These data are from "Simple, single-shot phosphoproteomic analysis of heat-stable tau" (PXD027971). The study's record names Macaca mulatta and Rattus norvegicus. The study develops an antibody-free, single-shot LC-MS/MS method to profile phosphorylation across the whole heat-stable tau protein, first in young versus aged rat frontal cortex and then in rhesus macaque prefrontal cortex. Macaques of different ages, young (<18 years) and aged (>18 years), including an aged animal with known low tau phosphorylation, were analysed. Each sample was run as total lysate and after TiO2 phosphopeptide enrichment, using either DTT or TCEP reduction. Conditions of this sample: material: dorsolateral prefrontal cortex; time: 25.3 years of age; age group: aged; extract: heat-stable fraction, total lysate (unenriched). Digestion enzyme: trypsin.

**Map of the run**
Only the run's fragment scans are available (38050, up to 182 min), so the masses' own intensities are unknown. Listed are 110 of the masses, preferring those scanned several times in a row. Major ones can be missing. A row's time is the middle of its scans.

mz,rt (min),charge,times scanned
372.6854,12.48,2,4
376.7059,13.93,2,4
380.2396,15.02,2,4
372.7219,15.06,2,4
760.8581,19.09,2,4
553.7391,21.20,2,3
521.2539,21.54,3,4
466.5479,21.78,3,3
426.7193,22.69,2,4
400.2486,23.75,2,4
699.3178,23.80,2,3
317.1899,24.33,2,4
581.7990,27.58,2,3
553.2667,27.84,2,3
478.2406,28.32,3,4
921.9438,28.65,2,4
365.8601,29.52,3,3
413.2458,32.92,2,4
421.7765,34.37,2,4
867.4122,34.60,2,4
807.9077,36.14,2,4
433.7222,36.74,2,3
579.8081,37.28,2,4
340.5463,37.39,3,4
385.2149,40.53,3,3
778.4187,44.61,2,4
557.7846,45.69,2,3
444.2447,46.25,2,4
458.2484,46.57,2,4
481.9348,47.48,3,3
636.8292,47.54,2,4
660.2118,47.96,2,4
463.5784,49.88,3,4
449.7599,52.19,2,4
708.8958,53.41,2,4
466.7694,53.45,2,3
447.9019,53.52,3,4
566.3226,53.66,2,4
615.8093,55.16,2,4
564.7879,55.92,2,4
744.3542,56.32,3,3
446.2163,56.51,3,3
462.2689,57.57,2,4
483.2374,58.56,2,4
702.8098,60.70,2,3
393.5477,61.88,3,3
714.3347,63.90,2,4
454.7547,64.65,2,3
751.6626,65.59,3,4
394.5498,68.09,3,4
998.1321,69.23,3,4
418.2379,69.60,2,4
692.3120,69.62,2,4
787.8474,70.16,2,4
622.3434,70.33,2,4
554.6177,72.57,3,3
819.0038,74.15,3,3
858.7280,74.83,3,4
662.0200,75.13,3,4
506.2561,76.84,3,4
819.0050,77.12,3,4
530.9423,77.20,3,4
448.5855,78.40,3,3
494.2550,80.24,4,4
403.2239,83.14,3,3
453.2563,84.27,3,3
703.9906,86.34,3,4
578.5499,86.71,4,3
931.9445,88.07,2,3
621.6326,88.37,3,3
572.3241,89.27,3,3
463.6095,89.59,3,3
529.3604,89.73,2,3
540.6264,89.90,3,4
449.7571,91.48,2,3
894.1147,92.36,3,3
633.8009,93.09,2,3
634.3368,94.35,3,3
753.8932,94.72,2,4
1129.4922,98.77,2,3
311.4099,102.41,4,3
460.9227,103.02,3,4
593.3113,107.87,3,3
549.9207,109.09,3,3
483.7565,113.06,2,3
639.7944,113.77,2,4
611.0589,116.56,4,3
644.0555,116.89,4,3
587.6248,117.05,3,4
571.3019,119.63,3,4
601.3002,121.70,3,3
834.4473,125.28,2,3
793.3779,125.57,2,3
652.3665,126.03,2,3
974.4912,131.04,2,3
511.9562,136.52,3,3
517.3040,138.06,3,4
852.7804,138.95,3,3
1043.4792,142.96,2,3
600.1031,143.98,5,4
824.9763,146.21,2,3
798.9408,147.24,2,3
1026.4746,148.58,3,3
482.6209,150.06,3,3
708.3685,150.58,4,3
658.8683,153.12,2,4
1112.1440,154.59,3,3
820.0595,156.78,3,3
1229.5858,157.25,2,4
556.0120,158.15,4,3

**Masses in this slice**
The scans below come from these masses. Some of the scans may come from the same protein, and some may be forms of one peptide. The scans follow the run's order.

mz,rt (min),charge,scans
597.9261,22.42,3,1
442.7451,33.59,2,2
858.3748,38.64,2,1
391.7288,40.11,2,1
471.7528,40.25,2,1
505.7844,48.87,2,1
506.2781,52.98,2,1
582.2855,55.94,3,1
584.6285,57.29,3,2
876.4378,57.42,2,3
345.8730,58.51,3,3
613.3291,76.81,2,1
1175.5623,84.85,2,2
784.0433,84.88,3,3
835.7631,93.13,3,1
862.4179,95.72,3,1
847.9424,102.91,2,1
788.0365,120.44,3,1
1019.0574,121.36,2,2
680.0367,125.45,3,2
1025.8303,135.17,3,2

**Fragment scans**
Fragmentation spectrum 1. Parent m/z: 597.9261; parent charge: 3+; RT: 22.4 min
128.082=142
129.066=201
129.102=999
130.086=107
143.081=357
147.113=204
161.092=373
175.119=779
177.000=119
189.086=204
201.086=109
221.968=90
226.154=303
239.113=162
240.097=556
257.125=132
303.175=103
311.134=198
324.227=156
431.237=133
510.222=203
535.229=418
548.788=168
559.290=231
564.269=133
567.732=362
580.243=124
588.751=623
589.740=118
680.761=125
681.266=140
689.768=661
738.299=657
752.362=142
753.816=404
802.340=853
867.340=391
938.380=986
Assignment: unknown

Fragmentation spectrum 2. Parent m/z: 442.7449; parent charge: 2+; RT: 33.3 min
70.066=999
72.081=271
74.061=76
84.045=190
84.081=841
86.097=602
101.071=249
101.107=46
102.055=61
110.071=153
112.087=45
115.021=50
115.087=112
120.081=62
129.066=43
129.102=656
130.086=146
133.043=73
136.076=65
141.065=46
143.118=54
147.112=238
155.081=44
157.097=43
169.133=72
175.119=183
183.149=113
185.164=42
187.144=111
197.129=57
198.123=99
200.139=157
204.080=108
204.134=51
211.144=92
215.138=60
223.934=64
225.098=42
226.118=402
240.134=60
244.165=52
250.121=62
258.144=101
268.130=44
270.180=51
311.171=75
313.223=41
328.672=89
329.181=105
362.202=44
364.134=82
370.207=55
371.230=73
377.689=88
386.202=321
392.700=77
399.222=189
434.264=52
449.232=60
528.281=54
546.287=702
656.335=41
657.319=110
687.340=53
Assignment: LPQPSGTGK
Confidence: high, 99%
Not ruled out: none in contention
From: Zinc finger C2HC domain-containing protein 1A (ZC2HC1A, H9FV74)
Explained peaks: 70.066 imm. P | 74.061 imm. T | 84.045 imm. Q-NH3 | 84.081 imm. K-NH3 | 86.097 imm. L/I | 101.071 imm. Q | 101.107 imm. K | 129.102 y1-H2O | 130.086 y1-NH3 | 147.112 y1 | 183.149 a2 | 204.134 y2 | 211.144 b2 | 328.672 y7-H2O++ | 362.202 y4 | 377.689 y8-NH3++ | 386.202 y8++ | 449.232 y5 | 528.281 y6-H2O | 546.287 y6 | 656.335 y7-H2O | 657.319 y7-NH3

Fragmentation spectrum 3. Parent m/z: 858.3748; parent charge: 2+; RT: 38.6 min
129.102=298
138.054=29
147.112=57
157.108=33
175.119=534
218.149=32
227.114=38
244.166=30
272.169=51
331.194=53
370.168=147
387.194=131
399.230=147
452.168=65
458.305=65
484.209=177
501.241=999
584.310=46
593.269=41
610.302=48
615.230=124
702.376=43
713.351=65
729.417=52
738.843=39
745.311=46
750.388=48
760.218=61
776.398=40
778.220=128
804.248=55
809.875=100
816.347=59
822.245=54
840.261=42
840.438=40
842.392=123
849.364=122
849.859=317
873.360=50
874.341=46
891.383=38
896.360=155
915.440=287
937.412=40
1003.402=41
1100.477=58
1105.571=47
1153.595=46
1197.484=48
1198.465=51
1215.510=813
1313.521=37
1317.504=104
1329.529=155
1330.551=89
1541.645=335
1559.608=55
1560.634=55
Assignment: RLEGQEEEEDNPDR
Confidence: high, 99%
Not ruled out: none in contention
From: Chromogranin-A (CHGA, H9FPA7)
Explained peaks: 157.108 y1-H2O | 175.119 y1 | 370.168 y3-NH3 | 387.194 y3 | 399.230 b3 | 484.209 y4-NH3 | 501.241 y4 | 584.310 b5 | 713.351 b6 | 745.311 y6 | 842.392 b7 | 849.364 p-H2O++ | 849.859 p-NH3++ | 874.341 y7 | 1003.402 y8 | 1100.477 b9 | 1197.484 b10-H2O | 1198.465 b10-NH3 | 1215.510 b10 | 1317.504 y11 | 1329.529 b11 | 1541.645 b13 | 1559.608 y13

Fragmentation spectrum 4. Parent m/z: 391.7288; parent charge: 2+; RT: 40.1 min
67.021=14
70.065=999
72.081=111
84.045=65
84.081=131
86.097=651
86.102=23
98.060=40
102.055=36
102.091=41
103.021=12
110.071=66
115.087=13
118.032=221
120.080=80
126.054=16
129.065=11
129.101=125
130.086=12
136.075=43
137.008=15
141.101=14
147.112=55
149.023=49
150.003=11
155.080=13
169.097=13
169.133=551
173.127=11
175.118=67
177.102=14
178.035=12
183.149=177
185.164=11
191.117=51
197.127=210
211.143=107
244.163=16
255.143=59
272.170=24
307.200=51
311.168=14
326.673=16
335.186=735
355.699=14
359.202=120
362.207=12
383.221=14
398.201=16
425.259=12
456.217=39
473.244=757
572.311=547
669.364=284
Assignment: LPVNSPR
Confidence: high, 99%
Not ruled out: none in contention
From: Chromogranin-A (CHGA, H9FPA7)
Explained peaks: 70.065 imm. P | 72.081 imm. V | 86.097 imm. L/I | 169.133 PV-CO internal | 175.118 y1 | 183.149 a2 | 197.127 PV internal | 211.143 b2 | 255.143 y2-NH3 | 272.170 y2 | 311.168 PVN internal | 326.673 y6-NH3++ | 335.186 y6++ | 359.202 y3 | 398.201 PVNS internal | 456.217 y4-NH3 | 473.244 y4 | 572.311 y5 | 669.364 y6

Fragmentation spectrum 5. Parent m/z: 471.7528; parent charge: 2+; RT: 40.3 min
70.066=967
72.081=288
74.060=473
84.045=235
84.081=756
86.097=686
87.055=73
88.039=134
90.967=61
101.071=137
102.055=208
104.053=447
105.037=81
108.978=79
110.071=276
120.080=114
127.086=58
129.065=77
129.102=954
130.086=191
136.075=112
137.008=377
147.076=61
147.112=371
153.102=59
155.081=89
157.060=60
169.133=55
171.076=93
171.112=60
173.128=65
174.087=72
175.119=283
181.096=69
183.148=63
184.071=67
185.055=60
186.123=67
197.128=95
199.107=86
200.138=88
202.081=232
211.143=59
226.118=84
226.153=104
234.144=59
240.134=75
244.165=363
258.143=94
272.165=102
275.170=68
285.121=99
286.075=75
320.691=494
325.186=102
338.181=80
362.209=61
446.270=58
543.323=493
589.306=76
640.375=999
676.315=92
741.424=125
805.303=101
Assignment: NSTPPSLAR
Confidence: high, 99%
Not ruled out: none in contention
From: Zinc finger C2HC domain-containing protein 1A (ZC2HC1A, H9FV74)
Explained peaks: 70.066 imm. P | 74.060 imm. T | 86.097 imm. L/I | 87.055 a1 | 174.087 a2 | 175.119 y1 | 184.071 b2-H2O | 185.055 b2-NH3 | 202.081 b2 | 272.165 y5++ | 285.121 b3-H2O | 320.691 y6++ | 362.209 y7-H2O++ | 446.270 y4 | 543.323 y5 | 640.375 y6 | 741.424 y7

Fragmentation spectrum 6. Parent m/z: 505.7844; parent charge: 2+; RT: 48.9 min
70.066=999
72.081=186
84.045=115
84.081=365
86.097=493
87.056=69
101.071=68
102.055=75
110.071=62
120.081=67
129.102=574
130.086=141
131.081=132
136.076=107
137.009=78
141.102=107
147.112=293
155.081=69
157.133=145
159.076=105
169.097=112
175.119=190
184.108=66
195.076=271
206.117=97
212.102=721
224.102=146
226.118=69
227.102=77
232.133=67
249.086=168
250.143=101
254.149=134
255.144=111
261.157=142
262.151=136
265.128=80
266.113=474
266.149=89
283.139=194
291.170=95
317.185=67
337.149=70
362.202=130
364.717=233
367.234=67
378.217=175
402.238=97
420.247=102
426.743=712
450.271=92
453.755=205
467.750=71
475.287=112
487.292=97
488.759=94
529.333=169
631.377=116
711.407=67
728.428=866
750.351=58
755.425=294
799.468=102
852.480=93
Assignment: NPAPGVLTNK
Confidence: high, 99%
Not ruled out: none in contention
From: Zinc finger C2HC domain-containing protein 1A (ZC2HC1A, H9FV74)
Explained peaks: 70.066 imm. P | 72.081 imm. V | 84.081 imm. K-NH3 | 86.097 imm. L/I | 87.056 a1 | 129.102 y1-H2O | 130.086 y1-NH3 | 141.102 PA-CO internal | 147.112 y1 | 155.081 PG internal | 169.097 PA internal | 184.108 a2 | 195.076 b2-NH3 | 212.102 b2 | 226.118 APG internal | 254.149 PGV internal | 255.144 a3 | 261.157 y2 | 265.128 b3-H2O | 266.113 b3-NH3 | 266.149 PAP internal | 283.139 b3 | 362.202 y3 | 364.717 y7++ | 367.234 PGVL internal | 475.287 y4 | 631.377 y6 | 711.407 y7-NH3 | 728.428 y7 | 799.468 y8

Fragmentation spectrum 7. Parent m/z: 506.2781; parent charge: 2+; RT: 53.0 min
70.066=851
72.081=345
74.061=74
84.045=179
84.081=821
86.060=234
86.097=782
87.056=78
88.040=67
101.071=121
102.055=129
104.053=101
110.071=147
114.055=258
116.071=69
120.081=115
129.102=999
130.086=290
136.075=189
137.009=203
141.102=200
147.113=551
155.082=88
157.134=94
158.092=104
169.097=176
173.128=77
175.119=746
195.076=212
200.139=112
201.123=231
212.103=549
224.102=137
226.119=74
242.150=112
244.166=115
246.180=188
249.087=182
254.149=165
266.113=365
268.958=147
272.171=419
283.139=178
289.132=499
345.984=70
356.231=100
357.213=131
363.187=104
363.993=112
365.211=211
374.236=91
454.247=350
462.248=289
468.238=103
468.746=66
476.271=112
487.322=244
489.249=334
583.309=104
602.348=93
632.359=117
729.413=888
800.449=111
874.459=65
Against scan 6, the neutral mass is about 0.99 Da heavier. The peaks in common include scan 6's b2, b3 and y1. Shifted by that mass, divided by the ion's charge: scan 6's y3 to 363.187, y4 to 476.271, y6 to 632.359, y7 to 729.413, y7++ to 365.211.
Assignment: NPAPGVLTN[Deamidated]K
Confidence: high, 98%
Not ruled out: none in contention
From: Zinc finger C2HC domain-containing protein 1A (ZC2HC1A, H9FV74)
Explained peaks: 70.066 imm. P | 72.081 imm. V | 74.061 imm. T | 84.081 imm. K-NH3 | 86.097 imm. L/I | 87.056 a1 | 129.102 y1-H2O | 130.086 y1-NH3 | 147.113 y1 | 195.076 b2-NH3 | 212.103 b2 | 226.119 APG internal | 254.149 PGV internal | 266.113 b3-NH3 | 283.139 b3 | 363.187 y3 | 365.211 y7++ | 476.271 y4 | 583.309 PGVLTN[Deamidated] internal | 632.359 y6 | 729.413 y7 | 800.449 y8

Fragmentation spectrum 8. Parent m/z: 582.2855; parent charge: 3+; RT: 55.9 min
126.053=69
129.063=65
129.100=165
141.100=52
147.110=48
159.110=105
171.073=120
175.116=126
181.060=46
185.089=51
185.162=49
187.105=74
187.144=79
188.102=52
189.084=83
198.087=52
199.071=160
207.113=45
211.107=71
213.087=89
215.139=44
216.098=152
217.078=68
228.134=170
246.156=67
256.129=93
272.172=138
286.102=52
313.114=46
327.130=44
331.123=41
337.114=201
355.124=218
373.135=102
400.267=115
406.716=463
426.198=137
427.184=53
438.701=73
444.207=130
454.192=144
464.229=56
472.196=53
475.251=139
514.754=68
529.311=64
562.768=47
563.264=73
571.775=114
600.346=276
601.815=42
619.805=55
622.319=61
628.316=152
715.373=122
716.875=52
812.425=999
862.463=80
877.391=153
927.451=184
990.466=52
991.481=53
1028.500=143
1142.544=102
Assignment: ESSSVLNTDPDAEKPR
Confidence: high, 99%
Not ruled out: none in contention
From: Hyperpolarization activated cyclic nucleotide gated potassium channel 1 (HCN1, F6TMK4)
Explained peaks: 175.116 y1 | 188.102 NT-CO internal | 198.087 NT-H2O internal | 199.071 b2-H2O | 213.087 DP internal | 216.098 NT internal | 228.134 LN internal | 272.172 y2 | 286.102 b3-H2O | 313.114 NTD-H2O internal | 331.123 NTD internal | 373.135 b4-H2O | 400.267 y3 | 406.716 y7++ | 444.207 LNTD internal | 464.229 y8++ | 514.754 y9++ | 529.311 y4 | 562.768 y10-H2O++ | 563.264 y10-NH3++ | 571.775 y10++ | 600.346 y5 | 619.805 y11-NH3++ | 628.316 y11++ | 715.373 y6 | 812.425 y7 | 927.451 y8 | 1028.500 y9 | 1142.544 y10

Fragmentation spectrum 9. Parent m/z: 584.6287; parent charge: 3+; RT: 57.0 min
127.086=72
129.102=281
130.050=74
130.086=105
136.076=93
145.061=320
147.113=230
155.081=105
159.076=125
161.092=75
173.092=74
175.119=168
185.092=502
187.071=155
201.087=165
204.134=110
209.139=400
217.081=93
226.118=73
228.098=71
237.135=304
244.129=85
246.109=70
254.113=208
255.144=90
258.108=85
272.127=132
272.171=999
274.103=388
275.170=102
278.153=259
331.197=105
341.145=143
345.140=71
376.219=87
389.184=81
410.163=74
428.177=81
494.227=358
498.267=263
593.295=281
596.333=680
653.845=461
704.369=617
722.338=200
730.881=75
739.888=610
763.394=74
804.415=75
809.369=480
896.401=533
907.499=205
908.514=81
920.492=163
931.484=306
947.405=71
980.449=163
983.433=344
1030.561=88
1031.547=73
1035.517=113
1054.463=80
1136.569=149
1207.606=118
Assignment: SGEATDGARPQALPEPR
Confidence: high, 99%
Not ruled out: none in contention
From: Chromogranin-A (CHGA, H9FPA7)
Explained peaks: 145.061 b2 | 175.119 y1 | 246.109 a3 | 255.144 y2-NH3 | 258.108 GEA internal | 272.171 y2 | 274.103 b3 | 345.140 b4 | 428.177 b5-H2O | 498.267 y4 | 596.333 y11++ | 653.845 y12++ | 704.369 y13++ | 730.881 y14-H2O++ | 739.888 y14++ | 804.415 y15++ | 907.499 y8

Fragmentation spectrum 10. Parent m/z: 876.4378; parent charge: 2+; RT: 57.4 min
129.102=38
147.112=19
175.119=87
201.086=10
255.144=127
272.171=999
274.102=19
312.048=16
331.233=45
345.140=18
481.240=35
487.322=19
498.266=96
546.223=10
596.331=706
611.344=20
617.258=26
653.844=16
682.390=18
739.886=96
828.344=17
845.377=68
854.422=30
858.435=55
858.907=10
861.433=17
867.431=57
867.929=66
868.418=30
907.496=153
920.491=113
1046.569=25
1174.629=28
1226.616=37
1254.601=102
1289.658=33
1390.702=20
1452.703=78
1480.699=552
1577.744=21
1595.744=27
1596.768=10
The same neutral mass as scan 9, at another charge and at about the same time. Recurring here: that scan's b4, y1, y2, y4, y8, y11++, y12++ and y14++.
Assignment: SGEATDGARPQALPEPR
Confidence: high, 99%
Not ruled out: none in contention
From: Chromogranin-A (CHGA, H9FPA7)
Explained peaks: 175.119 y1 | 201.086 EA internal | 255.144 y2-NH3 | 272.171 y2 | 274.102 b3 | 345.140 b4 | 481.240 y4-NH3 | 498.266 y4 | 596.331 y11++ | 611.344 y5 | 653.844 y12++ | 682.390 y6 | 739.886 y14++ | 828.344 b9-NH3 | 845.377 b9 | 867.431 p-H2O++ | 867.929 p-NH3++ | 907.496 y8 | 1046.569 y9-NH3 | 1174.629 y11-NH3 | 1226.616 a13 | 1254.601 b13 | 1289.658 y12-NH3 | 1390.702 y13-NH3 | 1452.703 a15 | 1480.699 b15 | 1577.744 b16

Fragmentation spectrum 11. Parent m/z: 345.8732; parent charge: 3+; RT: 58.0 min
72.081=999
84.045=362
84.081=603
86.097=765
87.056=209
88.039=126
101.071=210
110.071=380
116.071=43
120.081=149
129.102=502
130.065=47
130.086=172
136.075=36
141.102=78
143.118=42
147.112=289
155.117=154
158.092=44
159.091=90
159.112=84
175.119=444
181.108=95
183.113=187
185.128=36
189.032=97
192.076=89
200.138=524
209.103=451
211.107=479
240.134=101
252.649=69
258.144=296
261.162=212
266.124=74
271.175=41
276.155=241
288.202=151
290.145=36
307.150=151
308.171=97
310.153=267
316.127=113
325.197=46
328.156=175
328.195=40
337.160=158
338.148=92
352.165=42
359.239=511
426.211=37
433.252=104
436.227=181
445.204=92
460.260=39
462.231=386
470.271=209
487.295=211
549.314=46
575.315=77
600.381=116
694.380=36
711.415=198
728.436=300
Assignment: VAHQLQALR
Confidence: high, 99%
Not ruled out: none in contention
From: Chromogranin-A (CHGA, H9FPA7)
Explained peaks: 72.081 imm. V | 84.045 imm. Q-NH3 | 86.097 imm. L/I | 101.071 imm. Q | 110.071 imm. H | 143.118 a2 | 158.092 y1-NH3 | 175.119 y1 | 271.175 y2-NH3 | 288.202 y2 | 308.171 b3 | 337.160 AHQ internal | 359.239 y3 | 433.252 y7++ | 436.227 b4 | 460.260 y8-NH3++ | 470.271 y4-NH3 | 487.295 y4 | 549.314 b5 | 600.381 y5 | 711.415 y6-NH3 | 728.436 y6

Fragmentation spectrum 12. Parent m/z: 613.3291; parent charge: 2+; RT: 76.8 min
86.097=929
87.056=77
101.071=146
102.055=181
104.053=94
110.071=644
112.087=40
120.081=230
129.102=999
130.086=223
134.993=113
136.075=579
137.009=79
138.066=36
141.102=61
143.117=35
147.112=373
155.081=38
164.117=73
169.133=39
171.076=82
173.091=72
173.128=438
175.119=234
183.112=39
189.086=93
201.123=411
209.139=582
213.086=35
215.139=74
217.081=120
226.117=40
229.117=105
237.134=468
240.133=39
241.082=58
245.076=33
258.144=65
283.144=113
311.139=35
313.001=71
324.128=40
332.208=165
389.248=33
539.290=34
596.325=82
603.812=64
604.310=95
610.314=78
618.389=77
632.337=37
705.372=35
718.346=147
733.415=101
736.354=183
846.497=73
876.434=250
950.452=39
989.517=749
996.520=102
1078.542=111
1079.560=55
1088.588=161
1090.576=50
Assignment: HVIGLQMGTNR
Confidence: fairly high, 90%
Not ruled out: none in contention
From: Transgelin (TAGLN, F6WXC6)
Explained peaks: 86.097 imm. L/I | 87.056 imm. N | 101.071 imm. Q | 104.053 imm. M | 110.071 imm. H | 112.087 imm. R-NH3 | 175.119 y1 | 209.139 a2 | 237.134 b2 | 332.208 b3-H2O | 876.434 y8 | 989.517 y9 | 1088.588 y10

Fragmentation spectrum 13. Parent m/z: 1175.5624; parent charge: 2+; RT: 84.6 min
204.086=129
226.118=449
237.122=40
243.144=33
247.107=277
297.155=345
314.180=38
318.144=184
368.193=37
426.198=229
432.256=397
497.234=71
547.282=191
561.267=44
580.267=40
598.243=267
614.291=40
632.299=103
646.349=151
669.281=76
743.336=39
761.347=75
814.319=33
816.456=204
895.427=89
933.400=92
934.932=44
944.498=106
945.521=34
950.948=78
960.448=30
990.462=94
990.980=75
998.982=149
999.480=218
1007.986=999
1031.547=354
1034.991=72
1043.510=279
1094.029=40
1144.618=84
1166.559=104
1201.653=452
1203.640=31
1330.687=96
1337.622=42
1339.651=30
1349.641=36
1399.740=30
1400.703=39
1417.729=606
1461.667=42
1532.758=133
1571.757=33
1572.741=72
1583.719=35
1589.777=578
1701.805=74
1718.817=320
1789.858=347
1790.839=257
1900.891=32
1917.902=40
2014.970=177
Assignment: YTAPQAEGDSEGLSQGLVDREK
Confidence: high, 99%
Not ruled out: none in contention
From: Chromogranin-A (CHGA, H9FPA7)
Explained peaks: 226.118 PQ internal | 237.122 a2 | 247.107 b2-H2O | 297.155 APQ internal | 318.144 b3-H2O | 368.193 APQA internal | 426.198 PQAE internal | 432.256 y3 | 547.282 y4 | 561.267 b5 | 598.243 PQAEGD internal | 614.291 b6-H2O | 632.299 b6 | 646.349 y5 | 743.336 b7-H2O | 761.347 b7 | 816.456 y7 | 895.427 y17++ | 933.400 b9 | 950.948 y18-NH3++ | 998.982 y19-H2O++ | 999.480 y19-NH3++ | 1007.986 y19++ | 1031.547 y9 | 1034.991 y20-NH3++ | 1043.510 y20++ | 1094.029 y21++ | 1166.559 p-H2O++ | 1201.653 y11 | 1330.687 y12 | 1400.703 y13-NH3 | 1417.729 y13 | 1532.758 y14 | 1571.757 y15-H2O | 1572.741 y15-NH3 | 1589.777 y15 | 1701.805 y16-NH3 | 1718.817 y16 | 1789.858 y17 | 1917.902 y18 | 2014.970 y19

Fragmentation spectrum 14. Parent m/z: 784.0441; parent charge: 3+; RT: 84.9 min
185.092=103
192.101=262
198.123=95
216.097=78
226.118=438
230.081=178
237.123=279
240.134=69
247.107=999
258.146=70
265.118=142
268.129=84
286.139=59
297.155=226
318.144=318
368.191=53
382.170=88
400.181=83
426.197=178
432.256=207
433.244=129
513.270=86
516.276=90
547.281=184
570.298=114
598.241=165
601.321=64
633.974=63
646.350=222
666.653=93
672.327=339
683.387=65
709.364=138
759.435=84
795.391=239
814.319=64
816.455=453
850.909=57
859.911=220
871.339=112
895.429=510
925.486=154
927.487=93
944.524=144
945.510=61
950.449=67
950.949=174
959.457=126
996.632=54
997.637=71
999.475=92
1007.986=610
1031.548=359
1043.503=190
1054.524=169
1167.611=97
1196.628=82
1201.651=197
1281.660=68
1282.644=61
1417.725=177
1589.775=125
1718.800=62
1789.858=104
Same neutral mass as scan 13, in a different charge state and at about the same time. Recurring here: that scan's y9, y11, y13, y15, y17, y17++, y19++ and y20++.
Assignment: YTAPQAEGDSEGLSQGLVDREK
Confidence: high, 99%
Not ruled out: none in contention
From: Chromogranin-A (CHGA, H9FPA7)
Explained peaks: 198.123 PQ-CO internal | 216.097 SQ internal | 226.118 PQ internal | 237.123 a2 | 247.107 b2-H2O | 258.146 y2-H2O | 265.118 b2 | 297.155 APQ internal | 318.144 b3-H2O | 368.191 APQA internal | 426.197 PQAE internal | 432.256 y3 | 516.276 y9++ | 547.281 y4 | 646.350 y5 | 672.327 y19+++ | 709.364 y13++ | 759.435 y6 | 795.391 y15++ | 816.455 y7 | 850.909 y16-H2O++ | 859.911 y16++ | 895.429 y17++ | 927.487 y8-NH3 | 950.449 y18-H2O++ | 950.949 y18-NH3++ | 959.457 y18++ | 999.475 y19-NH3++ | 1007.986 y19++ | 1031.548 y9 | 1043.503 y20++ | 1201.651 y11 | 1417.725 y13 | 1589.775 y15 | 1789.858 y17

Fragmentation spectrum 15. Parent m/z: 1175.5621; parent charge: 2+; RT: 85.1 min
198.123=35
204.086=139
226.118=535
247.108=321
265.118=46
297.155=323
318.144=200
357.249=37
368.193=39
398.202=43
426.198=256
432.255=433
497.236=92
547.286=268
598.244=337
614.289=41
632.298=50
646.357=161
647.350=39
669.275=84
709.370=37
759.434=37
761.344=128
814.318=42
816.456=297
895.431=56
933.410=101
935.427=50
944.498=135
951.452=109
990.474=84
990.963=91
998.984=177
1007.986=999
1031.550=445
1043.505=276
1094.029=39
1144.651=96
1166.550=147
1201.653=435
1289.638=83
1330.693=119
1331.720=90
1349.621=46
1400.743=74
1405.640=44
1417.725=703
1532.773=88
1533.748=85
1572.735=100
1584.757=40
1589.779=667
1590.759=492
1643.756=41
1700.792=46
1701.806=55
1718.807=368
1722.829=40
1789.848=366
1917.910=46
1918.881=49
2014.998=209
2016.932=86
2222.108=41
The same precursor as scan 13. Recurring here: that scan's y16, y17, y17++, y18, y19, y19++, y20++ and y21++.
Assignment: YTAPQAEGDSEGLSQGLVDREK
Confidence: high, 99%
Not ruled out: none in contention
From: Chromogranin-A (CHGA, H9FPA7)
Explained peaks: 198.123 PQ-CO internal | 226.118 PQ internal | 247.108 b2-H2O | 265.118 b2 | 297.155 APQ internal | 318.144 b3-H2O | 368.193 APQA internal | 398.202 TAPQ internal | 426.198 PQAE internal | 432.255 y3 | 547.286 y4 | 598.244 PQAEGD internal | 614.289 b6-H2O | 632.298 b6 | 646.357 y5 | 709.370 y13++ | 759.434 y6 | 761.344 b7 | 816.456 y7 | 895.431 y17++ | 933.410 b9 | 944.498 y8 | 998.984 y19-H2O++ | 1007.986 y19++ | 1031.550 y9 | 1043.505 y20++ | 1094.029 y21++ | 1144.651 y10 | 1166.550 p-H2O++ | 1201.653 y11 | 1330.693 y12 | 1417.725 y13 | 1532.773 y14 | 1572.735 y15-NH3 | 1589.779 y15 | 1700.792 y16-H2O | 1701.806 y16-NH3 | 1718.807 y16 | 1789.848 y17 | 1917.910 y18 | 1918.881 b19 | 2014.998 y19

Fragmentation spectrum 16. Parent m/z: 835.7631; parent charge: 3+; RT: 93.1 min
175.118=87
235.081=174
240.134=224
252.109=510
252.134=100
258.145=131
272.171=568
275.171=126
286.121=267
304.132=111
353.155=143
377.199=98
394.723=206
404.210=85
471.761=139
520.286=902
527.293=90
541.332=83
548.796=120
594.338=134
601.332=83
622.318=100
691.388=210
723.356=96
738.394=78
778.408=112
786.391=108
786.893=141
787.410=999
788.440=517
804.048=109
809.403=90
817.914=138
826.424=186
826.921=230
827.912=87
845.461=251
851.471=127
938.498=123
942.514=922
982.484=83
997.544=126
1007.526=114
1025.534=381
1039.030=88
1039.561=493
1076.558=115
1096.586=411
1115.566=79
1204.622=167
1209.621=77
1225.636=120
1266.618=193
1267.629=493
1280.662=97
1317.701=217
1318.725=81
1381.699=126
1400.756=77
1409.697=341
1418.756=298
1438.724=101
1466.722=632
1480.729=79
Assignment: AADRLPNLSSPSAEGPPGPPPGPAPR
Confidence: high, 99%
Not ruled out: none in contention
From: Target of myb1 membrane trafficking protein (TOM1, F6QK45)
Explained peaks: 175.118 y1 | 252.134 GPP internal | 272.171 y2 | 394.723 y8++ | 471.761 y10++ | 520.286 y11++ | 527.293 b5 | 548.796 y12++ | 594.338 y6 | 691.388 y7 | 738.394 b7 | 788.440 y8 | 827.912 y18++ | 845.461 y9 | 851.471 b8 | 938.498 b9 | 942.514 y10 | 997.544 a10 | 1007.526 b10-H2O | 1025.534 b10 | 1039.561 y11 | 1096.586 y12 | 1209.621 b12 | 1225.636 y13 | 1280.662 b13 | 1381.699 a14 | 1409.697 b14 | 1438.724 a15 | 1466.722 b15

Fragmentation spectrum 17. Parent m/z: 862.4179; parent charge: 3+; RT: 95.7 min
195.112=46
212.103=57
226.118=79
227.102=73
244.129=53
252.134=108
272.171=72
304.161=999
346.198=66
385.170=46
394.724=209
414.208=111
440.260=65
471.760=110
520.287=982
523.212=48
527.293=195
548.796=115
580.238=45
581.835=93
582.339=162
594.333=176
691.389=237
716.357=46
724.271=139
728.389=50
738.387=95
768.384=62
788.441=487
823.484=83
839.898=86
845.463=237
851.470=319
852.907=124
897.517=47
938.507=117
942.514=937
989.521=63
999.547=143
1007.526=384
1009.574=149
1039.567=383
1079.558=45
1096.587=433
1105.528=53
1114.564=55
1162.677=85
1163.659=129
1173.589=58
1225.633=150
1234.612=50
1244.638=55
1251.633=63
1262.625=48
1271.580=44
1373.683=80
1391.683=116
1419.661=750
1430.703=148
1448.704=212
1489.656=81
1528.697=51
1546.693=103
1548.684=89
Compared with scan 16, the neutral mass is about 79.96 Da heavier. The peaks in common include that scan's y9, y10, y10++, y11, y11++, y12, y12++ and y13. Shifted by that mass: scan 16's b14 to 1489.656, b15 to 1546.693.
Assignment: AADRLPNLSS[Phospho]PSAEGPPGPPPGPAPR
Confidence: fairly high, 95%
Not ruled out: none in contention
From: Target of myb1 membrane trafficking protein (TOM1, F6QK45)
Explained peaks: 195.112 PP internal | 212.103 PN internal | 226.118 GPA internal | 252.134 GPP internal | 272.171 y2 | 304.161 b6-NH3++ | 346.198 y7++ | 385.170 PSAE internal | 394.724 y8++ | 414.208 b4 | 440.260 y4 | 471.760 y10++ | 520.287 y11++ | 527.293 b5 | 548.796 y12++ | 594.333 y6 | 691.389 y7 | 738.387 b7 | 788.441 y8 | 845.463 y9 | 851.470 b8 | 938.507 b9 | 942.514 y10 | 1007.526 b10-H3PO4 | 1039.567 y11 | 1079.558 y12-NH3 | 1096.587 y12 | 1225.633 y13 | 1271.580 b12-H2O | 1391.683 b14-H3PO4 | 1448.704 b15-H3PO4 | 1489.656 b14 | 1546.693 b15

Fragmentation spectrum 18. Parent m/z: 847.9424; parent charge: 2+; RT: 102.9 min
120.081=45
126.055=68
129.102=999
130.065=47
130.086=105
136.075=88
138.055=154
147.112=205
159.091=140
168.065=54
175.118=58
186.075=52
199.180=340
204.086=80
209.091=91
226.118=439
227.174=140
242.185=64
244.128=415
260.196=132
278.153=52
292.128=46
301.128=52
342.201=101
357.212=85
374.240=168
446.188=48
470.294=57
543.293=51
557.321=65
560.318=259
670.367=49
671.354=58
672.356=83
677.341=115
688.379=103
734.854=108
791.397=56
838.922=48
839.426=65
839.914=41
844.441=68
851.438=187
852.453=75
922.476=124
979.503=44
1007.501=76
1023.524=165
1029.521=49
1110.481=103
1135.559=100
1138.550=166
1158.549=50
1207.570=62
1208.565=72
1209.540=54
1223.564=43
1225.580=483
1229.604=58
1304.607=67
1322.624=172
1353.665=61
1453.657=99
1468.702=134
Assignment: LLDKSDTAYQWNLK
Confidence: high, 99%
Not ruled out: none in contention
From: Oligodendrocyte-myelin glycoprotein (OMG, F7GZA4)
Explained peaks: 129.102 y1-H2O | 130.086 y1-NH3 | 136.075 imm. Y | 147.112 y1 | 159.091 imm. W | 199.180 a2 | 227.174 b2 | 242.185 y2-H2O | 244.128 DK internal | 260.196 y2 | 292.128 YQ internal | 301.128 WN internal | 342.201 b3 | 357.212 y3-NH3 | 374.240 y3 | 446.188 DKSD internal | 470.294 b4 | 543.293 y4-NH3 | 560.318 y4 | 671.354 y5-NH3 | 672.356 b6 | 677.341 y11++ | 688.379 y5 | 734.854 y12++ | 791.397 y13++ | 839.426 p-NH3++ | 844.441 b8 | 851.438 y6 | 922.476 y7 | 979.503 a9 | 1007.501 b9 | 1023.524 y8 | 1135.559 b10 | 1138.550 y9 | 1207.570 y10-H2O | 1208.565 y10-NH3 | 1225.580 y10 | 1304.607 b11-NH3 | 1353.665 y11 | 1468.702 y12

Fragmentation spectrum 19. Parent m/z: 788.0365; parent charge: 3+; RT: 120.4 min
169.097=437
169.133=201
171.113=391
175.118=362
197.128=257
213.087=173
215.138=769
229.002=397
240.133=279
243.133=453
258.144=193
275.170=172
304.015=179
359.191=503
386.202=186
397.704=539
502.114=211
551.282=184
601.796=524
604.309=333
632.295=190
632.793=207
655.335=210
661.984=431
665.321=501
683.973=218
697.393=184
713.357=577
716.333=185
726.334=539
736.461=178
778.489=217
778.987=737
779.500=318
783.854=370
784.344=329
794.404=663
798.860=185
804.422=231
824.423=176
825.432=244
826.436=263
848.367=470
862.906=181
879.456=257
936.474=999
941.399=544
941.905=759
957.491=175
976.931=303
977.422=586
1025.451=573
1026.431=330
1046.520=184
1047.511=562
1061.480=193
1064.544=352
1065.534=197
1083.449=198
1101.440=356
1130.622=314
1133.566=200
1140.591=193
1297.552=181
Assignment: unknown

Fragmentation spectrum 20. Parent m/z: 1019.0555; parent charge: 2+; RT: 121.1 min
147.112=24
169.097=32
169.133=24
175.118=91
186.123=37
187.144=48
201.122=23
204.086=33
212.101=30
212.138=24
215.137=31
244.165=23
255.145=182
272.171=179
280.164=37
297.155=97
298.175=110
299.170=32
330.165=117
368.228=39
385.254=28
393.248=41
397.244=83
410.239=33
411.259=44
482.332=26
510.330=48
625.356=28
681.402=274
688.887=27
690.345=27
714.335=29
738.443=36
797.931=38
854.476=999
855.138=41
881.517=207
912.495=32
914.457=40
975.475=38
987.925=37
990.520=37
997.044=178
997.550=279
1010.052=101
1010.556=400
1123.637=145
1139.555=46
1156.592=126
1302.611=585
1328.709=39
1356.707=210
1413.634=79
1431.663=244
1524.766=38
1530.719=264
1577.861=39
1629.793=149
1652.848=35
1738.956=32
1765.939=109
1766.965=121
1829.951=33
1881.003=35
Assignment: TLDISNNRLESLPAQLPR
Confidence: high, 99%
Not ruled out: none in contention
From: Oligodendrocyte-myelin glycoprotein (OMG, F7GZA4)
Explained peaks: 169.097 PA internal | 175.118 y1 | 187.144 a2 | 201.122 IS internal | 215.137 b2 | 255.145 y2-NH3 | 272.171 y2 | 280.164 SLP-H2O internal | 297.155 PAQ internal | 298.175 SLP internal | 330.165 b3 | 368.228 y3-NH3 | 385.254 y3 | 410.239 LPAQ internal | 681.402 y6 | 688.887 y12-NH3++ | 797.931 y14++ | 854.476 y15++ | 881.517 y8 | 914.457 b8 | 1010.052 p-H2O++ | 1010.556 y9 | 1123.637 y10 | 1139.555 b10-NH3 | 1156.592 b10 | 1328.709 a12 | 1356.707 b12 | 1652.848 b15 | 1765.939 b16

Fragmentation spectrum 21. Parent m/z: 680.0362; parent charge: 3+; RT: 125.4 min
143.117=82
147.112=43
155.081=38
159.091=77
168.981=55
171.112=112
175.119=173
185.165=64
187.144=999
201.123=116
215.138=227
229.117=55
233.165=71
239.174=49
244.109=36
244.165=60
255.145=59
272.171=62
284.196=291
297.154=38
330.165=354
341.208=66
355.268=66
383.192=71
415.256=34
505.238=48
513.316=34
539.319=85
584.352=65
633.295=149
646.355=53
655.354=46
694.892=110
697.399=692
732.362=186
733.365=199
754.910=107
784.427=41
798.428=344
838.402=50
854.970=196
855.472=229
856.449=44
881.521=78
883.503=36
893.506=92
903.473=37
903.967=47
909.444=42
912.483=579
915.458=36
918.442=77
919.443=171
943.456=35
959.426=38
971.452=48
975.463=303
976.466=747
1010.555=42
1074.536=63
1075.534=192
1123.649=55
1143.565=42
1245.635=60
Relative to scan 20, this peptide measures about 0.99 Da heavier. The peaks in common include that scan's b2, b3, y1, y2, y8, y9 and y10. Shifted by that mass, divided by the ion's charge: scan 20's b8 to 915.458, y14++ to 798.428, y15++ to 854.970.
Assignment: TLDISN[Deamidated]NRLESLPAQLPR
Confidence: high, 98%
Not ruled out: none in contention
From: Oligodendrocyte-myelin glycoprotein (OMG, F7GZA4)
Explained peaks: 175.119 y1 | 187.144 a2 | 201.123 IS internal | 215.138 b2 | 229.117 LD internal | 255.145 y2-NH3 | 272.171 y2 | 297.154 PAQ internal | 330.165 b3 | 341.208 y6++ | 513.316 y4 | 584.352 y5 | 646.355 y17+++ | 697.399 y12++ | 754.910 y13++ | 798.428 y14++ | 854.970 y15++ | 855.472 y15++ M+1 | 881.521 y8 | 903.473 y16-H2O++ | 903.967 y16-NH3++ | 912.483 y16++ | 915.458 b8 | 1010.555 y9 | 1123.649 y10

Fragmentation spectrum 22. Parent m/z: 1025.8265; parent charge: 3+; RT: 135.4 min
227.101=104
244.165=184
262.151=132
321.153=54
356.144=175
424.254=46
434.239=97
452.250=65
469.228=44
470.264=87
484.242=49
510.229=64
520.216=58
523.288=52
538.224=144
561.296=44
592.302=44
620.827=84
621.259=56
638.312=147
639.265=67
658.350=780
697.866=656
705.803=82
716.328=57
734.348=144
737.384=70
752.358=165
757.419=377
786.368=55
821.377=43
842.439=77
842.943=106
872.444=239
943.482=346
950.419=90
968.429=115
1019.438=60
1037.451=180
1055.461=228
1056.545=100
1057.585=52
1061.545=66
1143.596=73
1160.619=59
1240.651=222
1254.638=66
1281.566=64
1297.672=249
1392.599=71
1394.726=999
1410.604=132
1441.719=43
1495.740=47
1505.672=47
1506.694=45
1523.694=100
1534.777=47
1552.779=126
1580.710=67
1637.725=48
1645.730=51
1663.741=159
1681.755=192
Assignment: no reliable match

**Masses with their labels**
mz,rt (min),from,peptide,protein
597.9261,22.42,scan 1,unknown,-
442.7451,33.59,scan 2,LPQPSGTGK,ZC2HC1A
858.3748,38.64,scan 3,RLEGQEEEEDNPDR,CHGA
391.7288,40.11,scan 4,LPVNSPR,CHGA
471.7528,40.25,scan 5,NSTPPSLAR,ZC2HC1A
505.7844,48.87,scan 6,NPAPGVLTNK,ZC2HC1A
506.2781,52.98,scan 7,NPAPGVLTN[Deamidated]K,ZC2HC1A
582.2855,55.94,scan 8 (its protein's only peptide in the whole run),ESSSVLNTDPDAEKPR,HCN1 (rests on one peptide)
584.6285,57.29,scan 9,SGEATDGARPQALPEPR,CHGA
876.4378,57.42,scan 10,SGEATDGARPQALPEPR,CHGA
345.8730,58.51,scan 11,VAHQLQALR,CHGA
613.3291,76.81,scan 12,HVIGLQMGTNR,TAGLN
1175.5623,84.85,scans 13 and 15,YTAPQAEGDSEGLSQGLVDREK,CHGA
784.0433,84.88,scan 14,YTAPQAEGDSEGLSQGLVDREK,CHGA
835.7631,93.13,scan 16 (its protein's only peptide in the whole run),AADRLPNLSSPSAEGPPGPPPGPAPR,TOM1 (rests on one peptide)
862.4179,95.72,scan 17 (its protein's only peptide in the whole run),AADRLPNLSS[Phospho]PSAEGPPGPPPGPAPR,TOM1 (rests on one peptide)
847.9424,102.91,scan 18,LLDKSDTAYQWNLK,OMG
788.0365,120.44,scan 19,unknown,-
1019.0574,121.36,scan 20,TLDISNNRLESLPAQLPR,OMG
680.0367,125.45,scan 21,TLDISN[Deamidated]NRLESLPAQLPR,OMG
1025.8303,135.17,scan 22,unknown,-

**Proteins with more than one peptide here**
- Scans 2, 5, 6 and 7: 3 peptides of Zinc finger C2HC domain-containing protein 1A (ZC2HC1A, H9FV74). These scans cover residues 189-197 and 241-259 of its 324 residues.
- Scans 3, 4, 9, 10, 11, 13, 14 and 15: 5 peptides of Chromogranin-A (CHGA, H9FPA7). These scans cover residues 19-25, 142-158, 194-215, 358-371 and 448-456 of its 458 residues.
- Scans 18, 20 and 21: 2 peptides of Oligodendrocyte-myelin glycoprotein (OMG, F7GZA4). These scans cover residues 82-99 and 113-126 of its 440 residues.